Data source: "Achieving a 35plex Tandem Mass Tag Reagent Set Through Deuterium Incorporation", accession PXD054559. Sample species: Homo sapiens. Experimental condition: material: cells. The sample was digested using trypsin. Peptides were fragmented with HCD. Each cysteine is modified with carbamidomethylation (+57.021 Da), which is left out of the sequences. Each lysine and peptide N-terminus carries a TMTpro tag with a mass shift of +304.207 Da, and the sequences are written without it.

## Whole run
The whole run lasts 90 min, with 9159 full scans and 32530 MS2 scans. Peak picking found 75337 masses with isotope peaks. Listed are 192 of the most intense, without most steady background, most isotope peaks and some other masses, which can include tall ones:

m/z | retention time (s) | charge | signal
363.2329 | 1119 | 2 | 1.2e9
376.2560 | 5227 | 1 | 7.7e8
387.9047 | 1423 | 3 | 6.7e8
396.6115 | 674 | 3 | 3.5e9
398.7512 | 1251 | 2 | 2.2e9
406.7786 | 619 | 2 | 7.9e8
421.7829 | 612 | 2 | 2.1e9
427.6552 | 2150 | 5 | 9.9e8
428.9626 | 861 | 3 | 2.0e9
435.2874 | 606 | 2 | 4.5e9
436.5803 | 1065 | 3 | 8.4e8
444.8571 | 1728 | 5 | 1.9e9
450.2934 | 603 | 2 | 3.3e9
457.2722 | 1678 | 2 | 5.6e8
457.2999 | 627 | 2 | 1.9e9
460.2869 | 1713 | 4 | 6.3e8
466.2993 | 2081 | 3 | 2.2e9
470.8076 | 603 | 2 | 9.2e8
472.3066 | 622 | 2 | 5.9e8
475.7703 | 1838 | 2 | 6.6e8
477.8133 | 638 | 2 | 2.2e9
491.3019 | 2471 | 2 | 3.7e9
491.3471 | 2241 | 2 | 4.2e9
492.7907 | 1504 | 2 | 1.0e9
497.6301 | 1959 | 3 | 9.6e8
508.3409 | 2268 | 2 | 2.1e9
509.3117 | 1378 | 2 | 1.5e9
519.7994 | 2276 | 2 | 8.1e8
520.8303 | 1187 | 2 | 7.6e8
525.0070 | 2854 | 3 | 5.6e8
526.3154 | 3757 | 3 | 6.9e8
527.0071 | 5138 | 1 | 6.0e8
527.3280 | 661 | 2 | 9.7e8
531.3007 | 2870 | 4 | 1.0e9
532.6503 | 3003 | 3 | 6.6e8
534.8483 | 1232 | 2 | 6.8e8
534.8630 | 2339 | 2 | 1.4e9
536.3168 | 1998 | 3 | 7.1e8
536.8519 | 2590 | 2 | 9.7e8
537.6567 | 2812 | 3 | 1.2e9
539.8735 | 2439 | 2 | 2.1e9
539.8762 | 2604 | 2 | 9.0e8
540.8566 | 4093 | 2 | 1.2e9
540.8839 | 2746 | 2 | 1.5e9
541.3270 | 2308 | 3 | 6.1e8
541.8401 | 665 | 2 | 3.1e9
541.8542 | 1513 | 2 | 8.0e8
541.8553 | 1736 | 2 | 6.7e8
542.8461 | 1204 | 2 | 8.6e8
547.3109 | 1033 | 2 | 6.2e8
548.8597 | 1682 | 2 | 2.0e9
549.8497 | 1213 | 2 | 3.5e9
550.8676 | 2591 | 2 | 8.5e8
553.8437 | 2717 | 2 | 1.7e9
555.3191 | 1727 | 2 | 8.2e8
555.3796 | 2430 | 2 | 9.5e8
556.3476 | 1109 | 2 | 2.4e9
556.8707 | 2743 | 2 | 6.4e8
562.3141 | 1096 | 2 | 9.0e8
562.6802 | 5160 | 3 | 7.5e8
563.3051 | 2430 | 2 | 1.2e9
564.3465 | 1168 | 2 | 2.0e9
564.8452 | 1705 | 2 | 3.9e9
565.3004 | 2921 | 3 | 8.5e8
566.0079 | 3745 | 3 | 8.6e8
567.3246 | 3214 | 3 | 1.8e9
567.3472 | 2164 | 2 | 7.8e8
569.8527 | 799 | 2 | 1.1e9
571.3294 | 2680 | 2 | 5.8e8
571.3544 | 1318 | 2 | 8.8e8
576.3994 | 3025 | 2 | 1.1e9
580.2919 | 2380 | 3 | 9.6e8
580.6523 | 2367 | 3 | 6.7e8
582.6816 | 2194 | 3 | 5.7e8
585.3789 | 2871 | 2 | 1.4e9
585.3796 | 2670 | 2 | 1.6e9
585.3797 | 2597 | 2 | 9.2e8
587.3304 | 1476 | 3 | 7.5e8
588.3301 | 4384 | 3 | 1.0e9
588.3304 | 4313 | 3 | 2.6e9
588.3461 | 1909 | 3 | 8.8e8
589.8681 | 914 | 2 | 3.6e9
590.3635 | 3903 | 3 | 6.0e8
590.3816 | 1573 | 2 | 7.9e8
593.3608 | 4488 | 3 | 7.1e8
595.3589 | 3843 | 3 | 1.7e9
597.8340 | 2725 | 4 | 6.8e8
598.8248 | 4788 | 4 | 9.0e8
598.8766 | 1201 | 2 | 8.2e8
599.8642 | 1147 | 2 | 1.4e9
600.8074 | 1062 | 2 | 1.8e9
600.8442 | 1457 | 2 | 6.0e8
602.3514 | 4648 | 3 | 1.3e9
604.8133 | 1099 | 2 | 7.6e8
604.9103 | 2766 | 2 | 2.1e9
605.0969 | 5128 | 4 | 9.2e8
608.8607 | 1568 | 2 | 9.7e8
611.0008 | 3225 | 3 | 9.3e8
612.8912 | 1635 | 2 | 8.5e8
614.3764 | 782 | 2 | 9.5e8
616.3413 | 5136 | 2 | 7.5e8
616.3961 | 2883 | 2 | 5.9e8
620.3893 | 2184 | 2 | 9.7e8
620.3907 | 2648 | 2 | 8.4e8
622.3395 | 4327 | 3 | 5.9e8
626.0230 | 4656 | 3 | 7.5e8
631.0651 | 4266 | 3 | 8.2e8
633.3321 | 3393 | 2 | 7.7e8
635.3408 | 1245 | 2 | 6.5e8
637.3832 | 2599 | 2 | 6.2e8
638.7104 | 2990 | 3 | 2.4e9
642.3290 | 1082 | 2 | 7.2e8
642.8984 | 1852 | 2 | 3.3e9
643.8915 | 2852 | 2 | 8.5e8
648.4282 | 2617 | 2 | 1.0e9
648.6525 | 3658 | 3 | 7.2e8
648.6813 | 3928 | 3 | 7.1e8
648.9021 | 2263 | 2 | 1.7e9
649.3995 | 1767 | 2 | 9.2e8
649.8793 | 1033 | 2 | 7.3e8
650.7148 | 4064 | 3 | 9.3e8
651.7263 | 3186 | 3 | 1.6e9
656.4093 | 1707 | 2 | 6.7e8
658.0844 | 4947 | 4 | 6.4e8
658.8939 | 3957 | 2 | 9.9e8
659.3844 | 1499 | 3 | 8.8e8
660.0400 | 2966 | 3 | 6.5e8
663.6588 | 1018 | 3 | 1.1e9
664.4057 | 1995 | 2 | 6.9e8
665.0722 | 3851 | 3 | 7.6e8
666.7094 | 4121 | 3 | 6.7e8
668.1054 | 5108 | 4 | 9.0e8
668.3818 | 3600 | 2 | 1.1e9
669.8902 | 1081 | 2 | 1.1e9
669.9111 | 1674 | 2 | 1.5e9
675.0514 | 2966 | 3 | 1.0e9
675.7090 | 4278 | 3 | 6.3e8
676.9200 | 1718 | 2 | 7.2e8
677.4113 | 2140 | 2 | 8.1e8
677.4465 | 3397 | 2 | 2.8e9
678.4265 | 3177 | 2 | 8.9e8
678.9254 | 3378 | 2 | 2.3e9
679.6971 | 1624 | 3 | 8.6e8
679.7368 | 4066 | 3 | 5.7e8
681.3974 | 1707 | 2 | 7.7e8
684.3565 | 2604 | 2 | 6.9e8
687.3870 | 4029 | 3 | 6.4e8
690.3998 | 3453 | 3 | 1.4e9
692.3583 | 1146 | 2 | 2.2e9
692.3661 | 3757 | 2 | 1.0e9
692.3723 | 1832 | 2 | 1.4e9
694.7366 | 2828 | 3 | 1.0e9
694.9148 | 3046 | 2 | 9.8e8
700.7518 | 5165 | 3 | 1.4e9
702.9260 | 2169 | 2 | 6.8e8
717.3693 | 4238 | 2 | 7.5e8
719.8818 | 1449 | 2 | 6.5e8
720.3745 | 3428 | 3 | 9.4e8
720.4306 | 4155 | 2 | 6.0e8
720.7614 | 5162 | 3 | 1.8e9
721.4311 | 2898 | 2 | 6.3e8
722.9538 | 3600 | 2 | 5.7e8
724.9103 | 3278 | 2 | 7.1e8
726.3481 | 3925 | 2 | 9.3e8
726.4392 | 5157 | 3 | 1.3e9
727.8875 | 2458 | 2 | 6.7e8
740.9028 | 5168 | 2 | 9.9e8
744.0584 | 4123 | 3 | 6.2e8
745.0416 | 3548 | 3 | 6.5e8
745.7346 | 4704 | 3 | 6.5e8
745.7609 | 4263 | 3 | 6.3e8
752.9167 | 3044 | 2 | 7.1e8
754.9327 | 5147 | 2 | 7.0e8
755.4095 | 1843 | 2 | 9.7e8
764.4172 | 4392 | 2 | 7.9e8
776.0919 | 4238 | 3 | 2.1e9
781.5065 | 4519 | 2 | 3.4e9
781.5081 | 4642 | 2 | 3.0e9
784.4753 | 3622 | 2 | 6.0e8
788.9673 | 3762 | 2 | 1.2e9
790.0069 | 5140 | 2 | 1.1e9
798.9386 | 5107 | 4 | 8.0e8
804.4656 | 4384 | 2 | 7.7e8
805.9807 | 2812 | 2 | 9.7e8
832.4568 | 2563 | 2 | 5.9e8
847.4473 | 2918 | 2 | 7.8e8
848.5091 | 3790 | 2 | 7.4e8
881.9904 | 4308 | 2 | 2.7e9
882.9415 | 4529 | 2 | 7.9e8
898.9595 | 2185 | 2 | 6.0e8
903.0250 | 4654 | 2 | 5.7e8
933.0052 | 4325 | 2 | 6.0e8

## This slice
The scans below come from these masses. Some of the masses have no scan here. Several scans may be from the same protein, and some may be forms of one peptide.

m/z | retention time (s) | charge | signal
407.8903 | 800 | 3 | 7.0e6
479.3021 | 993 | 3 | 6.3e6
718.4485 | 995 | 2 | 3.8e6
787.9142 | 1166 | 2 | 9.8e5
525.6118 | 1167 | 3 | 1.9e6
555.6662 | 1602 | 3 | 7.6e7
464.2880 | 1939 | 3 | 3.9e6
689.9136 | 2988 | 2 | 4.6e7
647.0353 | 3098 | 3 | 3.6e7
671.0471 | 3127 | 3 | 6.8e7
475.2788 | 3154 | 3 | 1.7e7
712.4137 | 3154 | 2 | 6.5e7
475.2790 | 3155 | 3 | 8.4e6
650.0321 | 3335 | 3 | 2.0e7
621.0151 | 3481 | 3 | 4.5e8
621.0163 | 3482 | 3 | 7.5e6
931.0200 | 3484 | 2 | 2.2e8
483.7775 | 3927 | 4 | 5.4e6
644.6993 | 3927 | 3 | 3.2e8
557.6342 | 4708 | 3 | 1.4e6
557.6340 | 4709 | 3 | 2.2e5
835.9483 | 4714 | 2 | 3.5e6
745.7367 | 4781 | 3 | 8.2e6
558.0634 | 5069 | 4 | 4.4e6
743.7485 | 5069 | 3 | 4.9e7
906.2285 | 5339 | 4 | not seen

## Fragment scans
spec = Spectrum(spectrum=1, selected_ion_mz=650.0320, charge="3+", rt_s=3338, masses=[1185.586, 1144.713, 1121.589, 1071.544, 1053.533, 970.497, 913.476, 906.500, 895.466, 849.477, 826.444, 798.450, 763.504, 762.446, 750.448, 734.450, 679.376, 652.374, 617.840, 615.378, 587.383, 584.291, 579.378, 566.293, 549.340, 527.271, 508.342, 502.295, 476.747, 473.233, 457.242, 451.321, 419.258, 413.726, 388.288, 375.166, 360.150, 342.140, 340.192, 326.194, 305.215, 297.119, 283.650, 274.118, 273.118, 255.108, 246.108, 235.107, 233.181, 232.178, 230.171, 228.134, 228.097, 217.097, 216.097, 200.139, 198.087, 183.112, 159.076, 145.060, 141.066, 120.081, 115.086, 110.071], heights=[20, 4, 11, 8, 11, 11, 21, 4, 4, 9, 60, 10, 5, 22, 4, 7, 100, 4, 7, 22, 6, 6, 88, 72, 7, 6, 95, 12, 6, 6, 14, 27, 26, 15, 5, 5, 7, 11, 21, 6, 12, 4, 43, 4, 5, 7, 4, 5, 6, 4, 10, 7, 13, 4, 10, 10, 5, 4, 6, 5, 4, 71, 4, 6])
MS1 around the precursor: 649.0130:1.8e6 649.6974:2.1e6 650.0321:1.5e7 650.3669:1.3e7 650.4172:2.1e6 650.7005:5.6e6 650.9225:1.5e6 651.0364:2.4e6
Marked peaks:
y_1 +K	451.321
y_2 +G	508.342
y_3 +A	579.378
y_5 +IA	763.504
b_1 +N	419.258
b_2 +M(ox)	566.293
b_3 +L	679.376
b_4 +F	826.444
b_5 +S	913.476
b_6 +G	970.497
b_7 +T	1071.544
b_8 +N	1185.586
b_2-64	502.295
b_3-64	615.378
b_4-64	762.446
b_5-64	849.477
b_5-18	895.466
b_6-64	906.500
b_7-18	1053.533
b_8-64	1121.589
a_4	798.450
int. GT-18	141.066
int. SG	145.060
int. GT	159.076
int. TN-18	198.087
int. NI-28	200.139
int. TN	216.097
int. FS-18	217.097
int. SGT-18	228.097
int. NI	228.134
int. FS	235.107
int. SGT	246.108
int. GTN-18	255.108
int. GTN	273.118
int. SGTN	360.150
immonium F	120.081
tag ion	305.215
Matches:
1. NM(ox)LFSGTNIAAGK | 0.99

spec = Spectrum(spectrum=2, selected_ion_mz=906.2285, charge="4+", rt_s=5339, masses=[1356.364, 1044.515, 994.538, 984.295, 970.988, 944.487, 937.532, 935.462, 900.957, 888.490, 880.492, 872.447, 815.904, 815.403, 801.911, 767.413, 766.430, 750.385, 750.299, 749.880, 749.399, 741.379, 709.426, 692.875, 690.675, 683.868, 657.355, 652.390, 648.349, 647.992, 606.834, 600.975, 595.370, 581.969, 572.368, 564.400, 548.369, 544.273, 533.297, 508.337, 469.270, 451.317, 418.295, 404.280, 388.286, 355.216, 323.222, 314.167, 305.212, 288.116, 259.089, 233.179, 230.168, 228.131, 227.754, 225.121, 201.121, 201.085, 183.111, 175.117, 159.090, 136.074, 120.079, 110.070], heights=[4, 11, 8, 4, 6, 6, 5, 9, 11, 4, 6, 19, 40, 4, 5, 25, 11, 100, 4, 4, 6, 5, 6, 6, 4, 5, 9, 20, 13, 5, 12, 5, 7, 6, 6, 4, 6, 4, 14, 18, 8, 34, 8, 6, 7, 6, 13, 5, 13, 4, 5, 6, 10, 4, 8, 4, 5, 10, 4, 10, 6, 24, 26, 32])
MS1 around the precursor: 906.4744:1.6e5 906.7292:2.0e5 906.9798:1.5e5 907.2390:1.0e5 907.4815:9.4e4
Marked peaks:
y_1 +K	451.317
y_2 +G	508.337
y_3 +S	595.370
y_4 +G	652.390
y_5 +N	766.430
b_3 +PVA	572.368
b_4 +H	709.426
b_4^2	355.216
b_6 +ID	937.532
b_6^2	469.270
b_7^2 +Q	533.297
b_8^2 +F	606.834
b_9^2 +T	657.355
b_10^2 +A	692.875
b_11^2 +D	750.385
b_12^2 +M	815.904
b_13^2 +L	872.447
b_14^2 +G	900.957
b_17^2 +SAE	1044.515
y_5-17	749.399
b_9-18^2	648.349
b_10-18^2	683.868
b_11-18^2	741.379
b_15-18^2	935.462
b_16-18^2	970.988
int. AE	201.085
int. NL	228.131
int. EE	259.089
int. TAD	288.116
int. AEL	314.167
immonium H	110.070
immonium F	120.079
tag ion	305.212
Matches:
1. PVAHIDQFTADMLGSAELAEEVNLNGSGK | 0.90

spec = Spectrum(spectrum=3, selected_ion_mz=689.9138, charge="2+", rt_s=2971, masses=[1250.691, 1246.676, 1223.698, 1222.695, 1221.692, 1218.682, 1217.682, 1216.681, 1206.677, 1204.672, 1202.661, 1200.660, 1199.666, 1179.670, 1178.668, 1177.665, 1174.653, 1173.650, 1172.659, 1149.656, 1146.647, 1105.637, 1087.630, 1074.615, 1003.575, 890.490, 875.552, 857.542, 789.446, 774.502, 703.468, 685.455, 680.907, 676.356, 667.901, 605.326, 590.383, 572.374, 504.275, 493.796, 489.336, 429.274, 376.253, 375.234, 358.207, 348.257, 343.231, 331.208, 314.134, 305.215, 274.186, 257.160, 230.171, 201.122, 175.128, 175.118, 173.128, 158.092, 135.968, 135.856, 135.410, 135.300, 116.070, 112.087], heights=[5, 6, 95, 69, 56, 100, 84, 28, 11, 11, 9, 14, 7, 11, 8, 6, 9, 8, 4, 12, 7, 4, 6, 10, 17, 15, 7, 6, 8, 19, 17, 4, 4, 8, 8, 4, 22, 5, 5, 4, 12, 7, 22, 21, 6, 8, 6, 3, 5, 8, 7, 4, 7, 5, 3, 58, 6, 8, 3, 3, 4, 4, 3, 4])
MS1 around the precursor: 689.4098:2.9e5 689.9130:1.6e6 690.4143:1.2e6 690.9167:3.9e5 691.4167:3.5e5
Marked peaks:
y_1 +R	175.118
y_2 +V	274.186
y_3 +T	375.234
y_4 +E	504.275
y_5 +T	605.326
y_6 +A	676.356
y_7 +L	789.446
y_8 +T	890.490
y_9 +L	1003.575
b_1 +A	376.253
b_2 +L	489.336
b_3 +T	590.383
b_4 +L	703.468
b_5 +A	774.502
b_6 +T	875.552
b_8 +ET	1105.637
y_1-17	158.092
y_2-17	257.160
y_3-17	358.207
b_3-18	572.374
b_4-18	685.455
b_6-18	857.542
b_8-18	1087.630
a_1	348.257
p-18^2	680.907
immonium R-17	112.087
tag ion	305.215
Matches:
1. ALTLATETVR | 0.99

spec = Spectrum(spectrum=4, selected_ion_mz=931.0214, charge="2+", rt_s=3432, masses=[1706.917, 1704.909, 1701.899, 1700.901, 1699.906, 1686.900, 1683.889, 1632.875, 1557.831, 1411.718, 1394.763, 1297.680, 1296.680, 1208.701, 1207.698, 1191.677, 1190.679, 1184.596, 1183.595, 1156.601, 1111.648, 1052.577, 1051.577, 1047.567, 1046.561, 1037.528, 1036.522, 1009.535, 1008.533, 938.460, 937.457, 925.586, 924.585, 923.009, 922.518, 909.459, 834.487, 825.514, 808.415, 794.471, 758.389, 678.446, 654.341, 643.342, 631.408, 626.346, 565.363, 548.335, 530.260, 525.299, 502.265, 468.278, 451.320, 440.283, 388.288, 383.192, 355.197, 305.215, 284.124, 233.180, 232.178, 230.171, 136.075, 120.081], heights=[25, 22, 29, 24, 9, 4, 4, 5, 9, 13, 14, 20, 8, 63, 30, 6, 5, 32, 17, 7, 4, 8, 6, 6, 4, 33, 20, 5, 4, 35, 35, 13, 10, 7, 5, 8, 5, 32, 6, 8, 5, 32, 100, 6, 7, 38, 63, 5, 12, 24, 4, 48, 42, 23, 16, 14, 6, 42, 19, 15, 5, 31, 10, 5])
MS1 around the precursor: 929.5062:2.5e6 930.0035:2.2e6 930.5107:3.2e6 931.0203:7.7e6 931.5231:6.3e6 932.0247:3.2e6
Marked peaks:
y_1 +K	451.320
y_2 +N	565.363
y_3 +I	678.446
y_4 +F	825.514
y_5 +V	924.585
y_8 +PGE	1207.698
b_1 +Y	468.278
b_2 +G	525.299
b_3 +E	654.341
b_5 +PG	808.415
b_6 +E	937.457
b_7 +V	1036.522
b_8 +F	1183.595
b_9 +I	1296.680
y_2-17	548.335
y_8-17	1190.679
a_1	440.283
a_3	626.346
a_6	909.459
a_7	1008.533
int. GEP	284.124
int. PGEV	383.192
int. PGEVF	530.260
int. PGEVFI	643.342
immonium F	120.081
immonium Y	136.075
tag ion	305.215
b_6 iso1	938.460
a_7 iso1	1009.535
y_8-17 iso1	1191.677
Matches:
1. YGEPGEVFINK | 0.99

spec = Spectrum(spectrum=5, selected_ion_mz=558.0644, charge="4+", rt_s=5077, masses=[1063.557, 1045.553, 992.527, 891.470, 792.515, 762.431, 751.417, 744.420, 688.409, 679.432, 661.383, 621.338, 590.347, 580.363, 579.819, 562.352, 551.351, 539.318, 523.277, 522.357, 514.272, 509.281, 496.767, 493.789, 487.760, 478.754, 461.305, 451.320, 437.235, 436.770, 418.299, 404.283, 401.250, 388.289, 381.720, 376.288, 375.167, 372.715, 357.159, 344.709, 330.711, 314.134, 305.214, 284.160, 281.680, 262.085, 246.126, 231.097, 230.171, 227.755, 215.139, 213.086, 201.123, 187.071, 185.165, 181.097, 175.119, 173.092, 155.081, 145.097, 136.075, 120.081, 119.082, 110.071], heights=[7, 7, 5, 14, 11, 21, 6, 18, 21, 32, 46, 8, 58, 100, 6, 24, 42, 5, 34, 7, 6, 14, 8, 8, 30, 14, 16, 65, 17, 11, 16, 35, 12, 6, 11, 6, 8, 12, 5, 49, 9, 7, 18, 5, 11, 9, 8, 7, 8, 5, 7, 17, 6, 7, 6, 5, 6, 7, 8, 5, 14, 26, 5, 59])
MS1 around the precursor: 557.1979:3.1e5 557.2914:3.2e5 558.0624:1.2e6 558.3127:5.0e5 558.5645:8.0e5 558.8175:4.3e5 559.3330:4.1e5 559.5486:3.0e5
Marked peaks:
y_1 +K	451.320
y_2 +E	580.363
y_3 +V	679.432
y_4 +L	792.515
b_1 +V	404.283
b_2 +G	461.305
b_3 +E	590.347
b_4 +A	661.383
b_5 +T	762.431
b_6 +E	891.470
b_7 +T	992.527
b_8 +A	1063.557
y_2-18^2	281.680
b_5-18	744.420
b_8-18	1045.553
a_1	376.288
a_3	562.352
int. AT-28	145.097
int. AT-18	155.081
int. AT	173.092
int. GE	187.071
int. TE-18	213.086
int. LT	215.139
int. TE	231.097
int. TC	262.085
int. LTC-18	357.159
int. LTC	375.167
tag ion	305.214
Matches:
1. VGEATETALTCLVEK | 0.99

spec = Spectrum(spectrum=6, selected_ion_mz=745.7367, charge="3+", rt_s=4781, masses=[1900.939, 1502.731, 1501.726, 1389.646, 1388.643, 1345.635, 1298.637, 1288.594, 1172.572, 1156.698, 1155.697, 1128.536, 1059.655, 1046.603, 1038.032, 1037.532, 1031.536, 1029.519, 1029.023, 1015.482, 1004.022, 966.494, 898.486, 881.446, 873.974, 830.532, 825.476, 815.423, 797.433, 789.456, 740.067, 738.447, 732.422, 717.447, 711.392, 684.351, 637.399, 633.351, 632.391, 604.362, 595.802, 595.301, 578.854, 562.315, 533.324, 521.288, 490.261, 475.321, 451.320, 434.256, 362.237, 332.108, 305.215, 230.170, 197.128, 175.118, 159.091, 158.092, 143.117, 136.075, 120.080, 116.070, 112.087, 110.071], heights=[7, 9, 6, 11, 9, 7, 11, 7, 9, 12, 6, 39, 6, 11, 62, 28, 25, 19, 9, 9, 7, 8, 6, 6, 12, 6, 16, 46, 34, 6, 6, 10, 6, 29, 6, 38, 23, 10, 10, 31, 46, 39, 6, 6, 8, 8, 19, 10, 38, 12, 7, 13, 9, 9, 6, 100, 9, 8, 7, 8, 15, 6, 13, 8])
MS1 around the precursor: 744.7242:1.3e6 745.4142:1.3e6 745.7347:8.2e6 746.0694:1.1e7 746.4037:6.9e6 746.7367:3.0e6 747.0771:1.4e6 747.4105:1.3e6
Marked peaks:
y_1 +R	175.118
y_4 +LSD	490.261
y_7 +PVE	815.423
y_10^2 +MSR	595.301
b_1 +G	362.237
b_2 +I	475.321
b_3 +E	604.362
b_4 +I	717.447
b_5 +L	830.532
b_7 +TD	1046.603
y_1-17	158.092
y_10-17	1172.572
y_12-17	1388.643
y_13-17	1501.726
p-17^3	740.067
immonium R-17	112.087
tag ion	305.215
y_10^2 iso1	595.802
y_12-17 iso1	1389.646
y_13-17 iso1	1502.731
Matches:
1. GIEILTDMSRPVELSDR | 0.99

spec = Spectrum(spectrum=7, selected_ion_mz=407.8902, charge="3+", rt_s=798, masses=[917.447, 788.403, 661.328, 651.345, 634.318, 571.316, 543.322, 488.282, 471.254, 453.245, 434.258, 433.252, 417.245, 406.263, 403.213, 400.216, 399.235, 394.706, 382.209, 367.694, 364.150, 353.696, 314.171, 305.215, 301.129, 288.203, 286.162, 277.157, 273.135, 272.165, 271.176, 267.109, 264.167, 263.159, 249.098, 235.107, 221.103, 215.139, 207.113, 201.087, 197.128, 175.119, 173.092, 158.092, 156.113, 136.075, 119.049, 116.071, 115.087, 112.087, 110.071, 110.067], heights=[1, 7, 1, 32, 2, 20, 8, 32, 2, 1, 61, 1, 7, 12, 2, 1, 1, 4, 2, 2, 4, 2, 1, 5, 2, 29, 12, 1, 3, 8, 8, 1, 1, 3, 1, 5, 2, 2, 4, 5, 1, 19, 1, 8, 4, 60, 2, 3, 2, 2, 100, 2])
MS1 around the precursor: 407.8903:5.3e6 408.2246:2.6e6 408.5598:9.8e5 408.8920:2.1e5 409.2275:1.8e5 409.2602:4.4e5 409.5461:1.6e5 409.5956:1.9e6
Marked peaks:
y_1 +R	175.119
y_2 +L	288.203
y_3 +E	417.245
y_4 +A	488.282
y_5 +Y	651.345
y_6 +H	788.403
y_6^2	394.706
b_1 +E	434.258
b_2 +H	571.316
b_2^2	286.162
b_3^2 +Y	367.694
b_4^2 +A	403.213
y_1-17	158.092
y_2-17	271.176
y_3-18	399.235
y_3-17	400.216
y_4-17	471.254
y_5-17	634.318
b_2-18^2	277.157
a_1	406.263
a_2	543.322
int. AE-28	173.092
int. AE	201.087
int. YA-28	207.113
int. YA	235.107
int. HY-28	273.135
int. HY	301.129
int. AEL	314.171
int. YAE	364.150
immonium H	110.071
immonium R-17	112.087
immonium Y	136.075
tag ion	305.215
Matches:
1. EHYAELR | 0.99

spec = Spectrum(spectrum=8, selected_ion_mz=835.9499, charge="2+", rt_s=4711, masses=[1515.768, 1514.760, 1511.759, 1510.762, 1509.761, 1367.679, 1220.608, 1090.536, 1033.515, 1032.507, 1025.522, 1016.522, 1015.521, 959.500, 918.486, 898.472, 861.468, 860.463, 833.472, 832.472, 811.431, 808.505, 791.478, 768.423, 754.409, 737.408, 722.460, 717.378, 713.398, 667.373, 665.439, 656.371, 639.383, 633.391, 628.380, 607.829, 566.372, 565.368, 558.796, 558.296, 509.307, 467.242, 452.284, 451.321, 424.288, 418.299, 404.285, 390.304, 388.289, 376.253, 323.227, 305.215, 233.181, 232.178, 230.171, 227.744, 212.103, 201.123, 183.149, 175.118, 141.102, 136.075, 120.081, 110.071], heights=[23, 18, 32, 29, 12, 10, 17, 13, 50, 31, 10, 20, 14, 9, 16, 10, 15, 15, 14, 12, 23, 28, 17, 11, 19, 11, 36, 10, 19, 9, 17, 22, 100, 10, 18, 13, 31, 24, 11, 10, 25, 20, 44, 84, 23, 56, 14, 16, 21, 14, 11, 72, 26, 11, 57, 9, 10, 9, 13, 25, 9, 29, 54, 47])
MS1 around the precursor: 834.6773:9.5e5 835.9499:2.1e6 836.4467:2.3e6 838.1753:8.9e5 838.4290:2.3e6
Marked peaks:
y_1 +K	451.321
y_3 +GM	639.383
y_4 +N(deam)	754.409
y_5 +G	811.431
y_7 +GF	1015.521
b_1 +F	452.284
b_2 +G	509.307
b_3 +F	656.371
b_4 +G	713.398
b_5 +F	860.463
b_7 +GN(deam)	1032.507
a_1	424.288
a_3	628.380
a_5	832.472
immonium F	120.081
tag ion	305.215
b_5 iso1	861.468
Matches:
1. FGFGFGN(deam)GMK | 0.99

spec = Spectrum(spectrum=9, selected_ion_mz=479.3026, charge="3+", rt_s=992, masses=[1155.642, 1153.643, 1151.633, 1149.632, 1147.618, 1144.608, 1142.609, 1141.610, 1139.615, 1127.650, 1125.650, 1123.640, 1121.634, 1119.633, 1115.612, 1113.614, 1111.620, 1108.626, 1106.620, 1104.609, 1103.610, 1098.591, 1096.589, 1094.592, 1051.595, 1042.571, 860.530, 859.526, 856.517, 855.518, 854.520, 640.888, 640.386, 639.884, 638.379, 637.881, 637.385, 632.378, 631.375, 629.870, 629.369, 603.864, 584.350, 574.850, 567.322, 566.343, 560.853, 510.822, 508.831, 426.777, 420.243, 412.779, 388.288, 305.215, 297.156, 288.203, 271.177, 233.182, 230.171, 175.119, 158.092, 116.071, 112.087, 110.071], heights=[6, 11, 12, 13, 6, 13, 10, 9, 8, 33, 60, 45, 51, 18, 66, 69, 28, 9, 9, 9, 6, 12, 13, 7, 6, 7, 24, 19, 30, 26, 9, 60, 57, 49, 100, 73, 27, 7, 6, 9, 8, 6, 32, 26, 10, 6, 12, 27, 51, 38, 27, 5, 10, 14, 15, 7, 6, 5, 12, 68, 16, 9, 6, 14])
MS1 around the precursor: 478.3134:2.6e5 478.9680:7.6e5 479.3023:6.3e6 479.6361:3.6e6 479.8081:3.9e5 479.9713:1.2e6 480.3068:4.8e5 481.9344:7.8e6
Marked peaks:
y_1 +R	175.119
y_2 +I	288.203
y_5 +PAQ	584.350
y_6^2 +K	508.831
b_1 +D	420.243
b_2^2 +K	426.777
b_4^2 +PA	510.822
b_5^2 +Q	574.850
y_1-17	158.092
y_2-17	271.177
y_5-17	567.322
b_5-17^2	566.343
int. PAQ	297.156
immonium R-17	112.087
tag ion	305.215
Matches:
1. DKPAQIR | 0.99

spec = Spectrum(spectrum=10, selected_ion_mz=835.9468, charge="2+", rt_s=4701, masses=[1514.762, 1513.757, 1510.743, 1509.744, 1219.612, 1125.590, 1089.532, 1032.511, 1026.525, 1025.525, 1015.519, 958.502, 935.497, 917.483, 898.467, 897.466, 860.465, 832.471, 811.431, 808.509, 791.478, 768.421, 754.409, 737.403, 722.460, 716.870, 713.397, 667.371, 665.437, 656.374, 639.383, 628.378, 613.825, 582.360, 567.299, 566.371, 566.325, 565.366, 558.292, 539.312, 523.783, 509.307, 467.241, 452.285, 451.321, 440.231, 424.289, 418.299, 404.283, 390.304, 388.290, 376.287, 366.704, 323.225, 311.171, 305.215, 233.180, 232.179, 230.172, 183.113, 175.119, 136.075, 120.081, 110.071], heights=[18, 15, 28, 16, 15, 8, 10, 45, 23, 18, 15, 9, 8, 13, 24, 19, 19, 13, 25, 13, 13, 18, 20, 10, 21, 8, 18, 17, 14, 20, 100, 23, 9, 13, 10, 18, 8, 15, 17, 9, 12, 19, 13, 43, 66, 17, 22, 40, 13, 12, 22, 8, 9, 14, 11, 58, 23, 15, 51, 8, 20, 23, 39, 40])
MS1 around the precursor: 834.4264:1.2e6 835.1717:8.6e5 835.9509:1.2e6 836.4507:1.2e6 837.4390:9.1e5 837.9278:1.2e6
The same precursor as scan 8 and at about the same time. The peaks in common include scan 8's b_4, b_5, b_7, y_1, y_3, y_4, y_5 and y_7.
Marked peaks:
y_1 +K	451.321
y_2 +M	582.360
y_3 +G	639.383
y_4 +N(deam)	754.409
y_5 +G	811.431
y_6 +F	958.502
y_7 +G	1015.519
y_9 +GF	1219.612
b_1 +F	452.285
b_2 +G	509.307
b_3 +F	656.374
b_4 +G	713.397
b_5 +F	860.465
b_6 +G	917.483
b_7 +N(deam)	1032.511
b_8 +G	1089.532
a_1	424.289
a_3	628.378
a_5	832.471
immonium F	120.081
tag ion	305.215
Matches:
1. FGFGFGN(deam)GMK | 0.99

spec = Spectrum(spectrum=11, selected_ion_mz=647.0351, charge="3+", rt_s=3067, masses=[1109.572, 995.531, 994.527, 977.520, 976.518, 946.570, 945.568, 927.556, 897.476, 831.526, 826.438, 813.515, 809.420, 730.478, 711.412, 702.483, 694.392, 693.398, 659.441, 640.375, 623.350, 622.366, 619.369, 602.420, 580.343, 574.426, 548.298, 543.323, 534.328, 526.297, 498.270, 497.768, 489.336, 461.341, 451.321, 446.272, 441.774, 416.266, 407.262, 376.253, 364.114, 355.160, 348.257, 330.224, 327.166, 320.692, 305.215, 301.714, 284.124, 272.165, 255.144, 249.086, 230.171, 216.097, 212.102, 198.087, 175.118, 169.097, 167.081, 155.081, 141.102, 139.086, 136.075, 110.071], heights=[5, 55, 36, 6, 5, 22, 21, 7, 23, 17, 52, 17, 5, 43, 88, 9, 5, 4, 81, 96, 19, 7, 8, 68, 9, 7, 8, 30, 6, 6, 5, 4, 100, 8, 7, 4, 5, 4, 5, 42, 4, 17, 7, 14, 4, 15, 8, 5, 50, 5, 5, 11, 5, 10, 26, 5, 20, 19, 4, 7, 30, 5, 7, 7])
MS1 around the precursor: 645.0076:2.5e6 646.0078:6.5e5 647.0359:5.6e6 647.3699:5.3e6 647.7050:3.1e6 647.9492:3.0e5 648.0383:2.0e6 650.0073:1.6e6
Marked peaks:
y_1 +R	175.118
y_4 +GTI	446.272
y_5 +P	543.323
y_5^2	272.165
y_6 +P	640.375
y_6^2	320.692
y_7 +A	711.412
y_8 +D	826.438
y_9 +A	897.476
y_10 +P	994.527
y_10^2	497.768
b_1 +A	376.253
b_2 +L	489.336
b_3 +I	602.420
b_4 +G	659.441
b_5 +A	730.478
b_6 +T	831.526
b_7 +N	945.568
y_5-17	526.297
y_6-18	622.366
y_6-17	623.350
y_7-18	693.398
y_7-17	694.392
y_8-17	809.420
y_10-18	976.518
b_6-18	813.515
b_7-18	927.556
a_1	348.257
a_2	461.341
a_3	574.426
a_5	702.483
int. PA-28	141.102
int. PG	155.081
int. PA	169.097
int. TN-18	198.087
int. NP	212.102
int. TN	216.097
int. PAD	284.124
int. PADA	355.160
tag ion	305.215
y_10^2 iso1	498.270
b_7 iso1	946.570
Matches:
1. ALIGATNPADAPPGTIR | 0.99

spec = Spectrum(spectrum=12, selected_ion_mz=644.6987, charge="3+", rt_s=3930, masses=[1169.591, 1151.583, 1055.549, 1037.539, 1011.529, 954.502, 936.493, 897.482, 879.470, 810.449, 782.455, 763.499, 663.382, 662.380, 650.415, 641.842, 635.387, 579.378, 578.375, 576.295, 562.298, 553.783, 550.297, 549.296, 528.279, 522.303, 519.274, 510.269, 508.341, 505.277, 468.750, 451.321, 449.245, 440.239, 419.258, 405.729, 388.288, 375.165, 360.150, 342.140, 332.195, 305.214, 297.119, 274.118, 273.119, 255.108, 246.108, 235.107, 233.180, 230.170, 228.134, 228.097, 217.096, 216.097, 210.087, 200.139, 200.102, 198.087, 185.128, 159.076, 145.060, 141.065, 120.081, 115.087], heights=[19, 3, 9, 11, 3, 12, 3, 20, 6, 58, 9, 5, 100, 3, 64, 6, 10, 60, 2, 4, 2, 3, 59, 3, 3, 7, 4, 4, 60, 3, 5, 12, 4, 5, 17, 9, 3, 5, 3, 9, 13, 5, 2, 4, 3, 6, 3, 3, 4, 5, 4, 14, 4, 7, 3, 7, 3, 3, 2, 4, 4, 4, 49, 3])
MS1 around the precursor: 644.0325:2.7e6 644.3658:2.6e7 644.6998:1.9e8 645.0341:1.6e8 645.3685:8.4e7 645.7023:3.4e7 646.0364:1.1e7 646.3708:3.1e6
Against scan 1, this peptide measures about 16.00 Da lighter. Shared peaks include that scan's b_1, y_1, y_2, y_3 and y_5. Moved by the same mass: that scan's b_2 to 550.297, b_3 to 663.382, b_4 to 810.449, b_5 to 897.482, b_6 to 954.502.
Marked peaks:
y_1 +K	451.321
y_2 +G	508.341
y_3 +A	579.378
y_4 +A	650.415
y_5 +I	763.499
b_1 +N	419.258
b_2 +M	550.297
b_3 +L	663.382
b_4 +F	810.449
b_5 +S	897.482
b_6 +G	954.502
b_7 +T	1055.549
b_8 +N	1169.591
b_5-18	879.470
b_6-18	936.493
b_7-18	1037.539
b_8-18	1151.583
a_2	522.303
a_3	635.387
a_4	782.455
int. GT-18	141.065
int. SG	145.060
int. GT	159.076
int. IA	185.128
int. TN-18	198.087
int. AAG	200.102
int. NI-28	200.139
int. TN	216.097
int. FS-18	217.096
int. SGT-18	228.097
int. NI	228.134
int. FS	235.107
int. SGT	246.108
int. GTN-18	255.108
int. GTN	273.119
int. SGTN	360.150
immonium F	120.081
tag ion	305.214
Matches:
1. NMLFSGTNIAAGK | 0.99

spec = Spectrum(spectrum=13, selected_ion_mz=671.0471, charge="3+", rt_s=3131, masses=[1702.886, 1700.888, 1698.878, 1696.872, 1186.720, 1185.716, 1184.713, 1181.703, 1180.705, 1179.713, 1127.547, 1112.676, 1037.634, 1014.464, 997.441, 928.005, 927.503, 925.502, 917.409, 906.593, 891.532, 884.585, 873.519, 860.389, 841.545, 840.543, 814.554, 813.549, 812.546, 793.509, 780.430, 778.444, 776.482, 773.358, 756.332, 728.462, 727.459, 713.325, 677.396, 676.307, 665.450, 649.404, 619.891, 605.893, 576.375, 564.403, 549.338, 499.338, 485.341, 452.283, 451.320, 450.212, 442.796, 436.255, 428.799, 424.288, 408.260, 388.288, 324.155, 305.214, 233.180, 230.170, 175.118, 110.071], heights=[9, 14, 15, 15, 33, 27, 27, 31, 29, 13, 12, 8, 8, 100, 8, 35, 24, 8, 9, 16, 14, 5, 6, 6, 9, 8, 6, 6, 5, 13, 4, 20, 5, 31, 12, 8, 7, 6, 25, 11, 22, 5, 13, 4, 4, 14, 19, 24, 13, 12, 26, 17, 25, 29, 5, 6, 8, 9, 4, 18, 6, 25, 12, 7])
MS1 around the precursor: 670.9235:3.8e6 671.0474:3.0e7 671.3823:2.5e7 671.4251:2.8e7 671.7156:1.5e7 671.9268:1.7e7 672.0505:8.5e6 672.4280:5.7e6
Marked peaks:
y_1 +R	175.118
y_4 +SMG	450.212
y_6 +PE	676.307
y_7 +P	773.358
y_8 +S	860.389
y_9 +G	917.409
y_10 +P	1014.464
y_11 +I	1127.547
y_12^2 +K	780.430
b_1 +F	452.283
b_2 +K	884.585
b_2^2	442.796
b_3^2 +I	499.338
b_5^2 +PG	576.375
b_6^2 +S	619.891
y_7-17	756.332
y_10-17	997.441
a_1	424.288
int. PPE	324.155
tag ion	305.214
Matches:
1. FKIPGSPPESMGR | 0.99

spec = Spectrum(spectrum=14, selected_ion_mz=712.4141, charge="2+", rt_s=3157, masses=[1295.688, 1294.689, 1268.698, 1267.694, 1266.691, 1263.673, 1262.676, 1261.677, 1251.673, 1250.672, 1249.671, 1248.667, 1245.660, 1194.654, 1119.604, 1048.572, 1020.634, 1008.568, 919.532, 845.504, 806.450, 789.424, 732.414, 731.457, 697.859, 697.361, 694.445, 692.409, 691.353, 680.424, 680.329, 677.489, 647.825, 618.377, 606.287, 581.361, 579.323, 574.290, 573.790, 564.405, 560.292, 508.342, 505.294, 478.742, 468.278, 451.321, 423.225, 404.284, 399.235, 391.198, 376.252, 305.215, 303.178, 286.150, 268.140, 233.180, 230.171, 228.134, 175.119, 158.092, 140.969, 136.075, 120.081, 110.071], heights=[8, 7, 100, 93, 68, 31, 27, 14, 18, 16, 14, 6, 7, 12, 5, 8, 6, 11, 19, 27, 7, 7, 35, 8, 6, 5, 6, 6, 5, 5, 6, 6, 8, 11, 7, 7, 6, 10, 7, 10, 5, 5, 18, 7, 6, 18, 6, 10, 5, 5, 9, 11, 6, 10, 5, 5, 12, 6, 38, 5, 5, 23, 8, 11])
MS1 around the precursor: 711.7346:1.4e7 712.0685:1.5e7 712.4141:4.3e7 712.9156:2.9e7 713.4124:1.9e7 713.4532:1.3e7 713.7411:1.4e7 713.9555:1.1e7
Marked peaks:
y_1 +R	175.119
y_2 +Q	303.178
y_4 +YL	579.323
y_5 +L	692.409
y_6 +N	806.450
y_7 +I	919.532
y_8 +E	1048.572
b_1 +A	376.252
b_2 +E	505.294
b_3 +I	618.377
b_4 +N	732.414
b_5 +L	845.504
b_6 +Y	1008.568
y_1-17	158.092
y_2-17	286.150
y_3-17	399.235
y_6-17	789.424
int. NLY	391.198
immonium Y	136.075
tag ion	305.215
Matches:
1. AEINLYLQR | 0.99

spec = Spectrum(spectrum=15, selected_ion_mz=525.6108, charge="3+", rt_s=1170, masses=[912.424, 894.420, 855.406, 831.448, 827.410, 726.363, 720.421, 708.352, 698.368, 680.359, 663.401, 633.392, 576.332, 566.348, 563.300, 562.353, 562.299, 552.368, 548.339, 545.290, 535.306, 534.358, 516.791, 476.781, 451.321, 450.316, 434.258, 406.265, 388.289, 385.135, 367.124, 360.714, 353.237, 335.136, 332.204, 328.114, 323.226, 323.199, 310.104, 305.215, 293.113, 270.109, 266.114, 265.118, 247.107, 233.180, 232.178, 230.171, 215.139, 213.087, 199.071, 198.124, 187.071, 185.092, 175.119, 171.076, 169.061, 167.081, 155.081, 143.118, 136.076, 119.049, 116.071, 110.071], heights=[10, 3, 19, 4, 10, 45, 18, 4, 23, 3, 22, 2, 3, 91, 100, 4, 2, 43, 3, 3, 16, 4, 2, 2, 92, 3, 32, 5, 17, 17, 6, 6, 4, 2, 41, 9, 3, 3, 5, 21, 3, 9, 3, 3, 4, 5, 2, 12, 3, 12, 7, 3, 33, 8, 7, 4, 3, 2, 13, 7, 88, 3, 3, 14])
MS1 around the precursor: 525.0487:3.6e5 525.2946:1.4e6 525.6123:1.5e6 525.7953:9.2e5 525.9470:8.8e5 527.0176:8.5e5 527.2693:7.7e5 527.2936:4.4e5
Marked peaks:
y_1 +K	451.321
y_2 +N(deam)	566.348
y_3 +P	663.401
y_3^2	332.204
y_4 +G	720.421
y_4^2	360.714
b_1 +E	434.258
b_2 +E	563.300
b_3 +Y	726.363
b_4 +E	855.406
b_5 +G	912.424
y_2-18	548.339
y_5-18	831.448
b_2-18	545.290
b_3-18	708.352
b_5-18	894.420
a_1	406.265
a_2	535.306
a_3	698.368
a_4	827.410
int. GP	155.081
int. EG-18	169.061
int. PN(deam)-28	185.092
int. EG	187.071
int. PN(deam)	213.087
int. EY-28	265.118
int. GPN(deam)	270.109
int. EY	293.113
immonium Y	136.076
tag ion	305.215
Matches:
1. EEYEGPN(deam)K | 0.99

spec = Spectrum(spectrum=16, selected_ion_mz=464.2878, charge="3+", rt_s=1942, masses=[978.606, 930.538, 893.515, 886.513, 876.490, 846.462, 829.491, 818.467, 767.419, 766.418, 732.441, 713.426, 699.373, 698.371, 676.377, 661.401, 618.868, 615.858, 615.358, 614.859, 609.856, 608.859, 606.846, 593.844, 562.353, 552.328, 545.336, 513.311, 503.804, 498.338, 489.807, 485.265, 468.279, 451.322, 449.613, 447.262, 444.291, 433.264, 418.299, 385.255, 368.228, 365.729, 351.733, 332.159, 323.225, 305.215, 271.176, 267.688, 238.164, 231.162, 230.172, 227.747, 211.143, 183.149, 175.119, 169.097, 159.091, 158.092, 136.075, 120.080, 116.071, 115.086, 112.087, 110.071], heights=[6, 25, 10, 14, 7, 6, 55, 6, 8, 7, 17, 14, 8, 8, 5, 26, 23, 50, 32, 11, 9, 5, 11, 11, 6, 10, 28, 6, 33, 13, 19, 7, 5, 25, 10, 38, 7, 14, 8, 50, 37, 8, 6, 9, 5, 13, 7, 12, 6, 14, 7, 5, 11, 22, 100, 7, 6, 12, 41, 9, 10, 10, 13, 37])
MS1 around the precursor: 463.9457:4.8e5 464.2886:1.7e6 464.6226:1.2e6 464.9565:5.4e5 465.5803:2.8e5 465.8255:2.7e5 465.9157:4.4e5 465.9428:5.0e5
Marked peaks:
y_1 +R	175.119
y_3 +PI	385.255
y_4 +I	498.338
y_5 +Y	661.401
y_6 +A	732.441
y_7 +P	829.491
y_8 +T	930.538
b_1^2 +R	231.162
b_4^2 +TPA	365.729
b_5 +Y	893.515
b_5^2	447.262
b_6^2 +I	503.804
b_7^2 +P	552.328
y_1-17	158.092
y_2-17	271.176
y_3-17	368.228
b_2-17	545.336
b_4-17	713.426
b_5-17	876.490
int. PA	169.097
int. IP-28	183.149
int. IP	211.143
int. PAY	332.159
immonium R-17	112.087
immonium Y	136.075
tag ion	305.215
Matches:
1. RTPAYIPIR | 0.99

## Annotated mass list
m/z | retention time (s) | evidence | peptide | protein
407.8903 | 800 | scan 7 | EHYAELR | NME3
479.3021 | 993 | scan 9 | DKPAQIR | CCT4
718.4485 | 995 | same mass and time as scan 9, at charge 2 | DKPAQIR | CCT4
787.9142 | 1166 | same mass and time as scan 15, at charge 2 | EEYEGPN(deam)K | SFPQ
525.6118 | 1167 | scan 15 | EEYEGPN(deam)K | SFPQ
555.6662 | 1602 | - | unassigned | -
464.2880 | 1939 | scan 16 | RTPAYIPIR | COLGALT1
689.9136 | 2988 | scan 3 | ALTLATETVR | CCT4
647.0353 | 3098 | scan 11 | ALIGATNPADAPPGTIR | NME3
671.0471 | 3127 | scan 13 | FKIPGSPPESMGR | GDI2
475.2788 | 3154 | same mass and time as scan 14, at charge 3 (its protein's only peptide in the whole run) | AEINLYLQR | FKBP7 (rests on one peptide)
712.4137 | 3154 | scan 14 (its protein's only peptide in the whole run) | AEINLYLQR | FKBP7 (rests on one peptide)
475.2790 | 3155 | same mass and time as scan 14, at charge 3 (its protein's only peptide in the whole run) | AEINLYLQR | FKBP7 (rests on one peptide)
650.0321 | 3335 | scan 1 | NM(ox)LFSGTNIAAGK | ATP2A2 (or a close relative)
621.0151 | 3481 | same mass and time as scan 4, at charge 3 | YGEPGEVFINK | SFPQ
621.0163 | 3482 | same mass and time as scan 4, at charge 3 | YGEPGEVFINK | SFPQ
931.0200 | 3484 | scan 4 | YGEPGEVFINK | SFPQ
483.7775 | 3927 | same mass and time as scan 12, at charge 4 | NMLFSGTNIAAGK | ATP2A2 (or a close relative)
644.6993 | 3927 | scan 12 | NMLFSGTNIAAGK | ATP2A2 (or a close relative)
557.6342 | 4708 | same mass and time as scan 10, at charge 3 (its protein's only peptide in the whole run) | FGFGFGN(deam)GMK | AKAP8L (rests on one peptide)
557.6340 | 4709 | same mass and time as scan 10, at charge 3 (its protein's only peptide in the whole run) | FGFGFGN(deam)GMK | AKAP8L (rests on one peptide)
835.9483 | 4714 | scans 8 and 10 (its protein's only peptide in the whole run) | FGFGFGN(deam)GMK | AKAP8L (rests on one peptide)
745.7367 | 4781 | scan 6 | GIEILTDMSRPVELSDR | CCT4
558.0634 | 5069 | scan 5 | VGEATETALTCLVEK | ATP2A2 (or a close relative)
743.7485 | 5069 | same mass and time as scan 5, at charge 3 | VGEATETALTCLVEK | ATP2A2 (or a close relative)
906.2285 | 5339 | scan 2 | PVAHIDQFTADMLGSAELAEEVNLNGSGK | CCT4

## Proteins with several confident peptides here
- Scans 1, 5 and 12: 2 peptides of Sarcoplasmic/endoplasmic reticulum calcium ATPase 2 (ATP2A2, P16615). These scans cover residues 206-218 and 437-451 of its 1042 residues. Each could also come from a close relative.
- Scans 2, 3, 6 and 9: 4 peptides of T-complex protein 1 subunit delta (CCT4, P50991). These scans cover residues 28-34, 144-160, 344-372 and 518-527 of its 539 residues.
- Scans 4 and 15: 2 peptides of Splicing factor, proline- and glutamine-rich (SFPQ, P23246). These scans cover residues 320-330 and 696-703 of its 707 residues.
- Scans 7 and 11: 2 peptides of Nucleoside diphosphate kinase 3 (NME3, Q13232). These scans cover residues 67-73 and 106-122 of its 169 residues.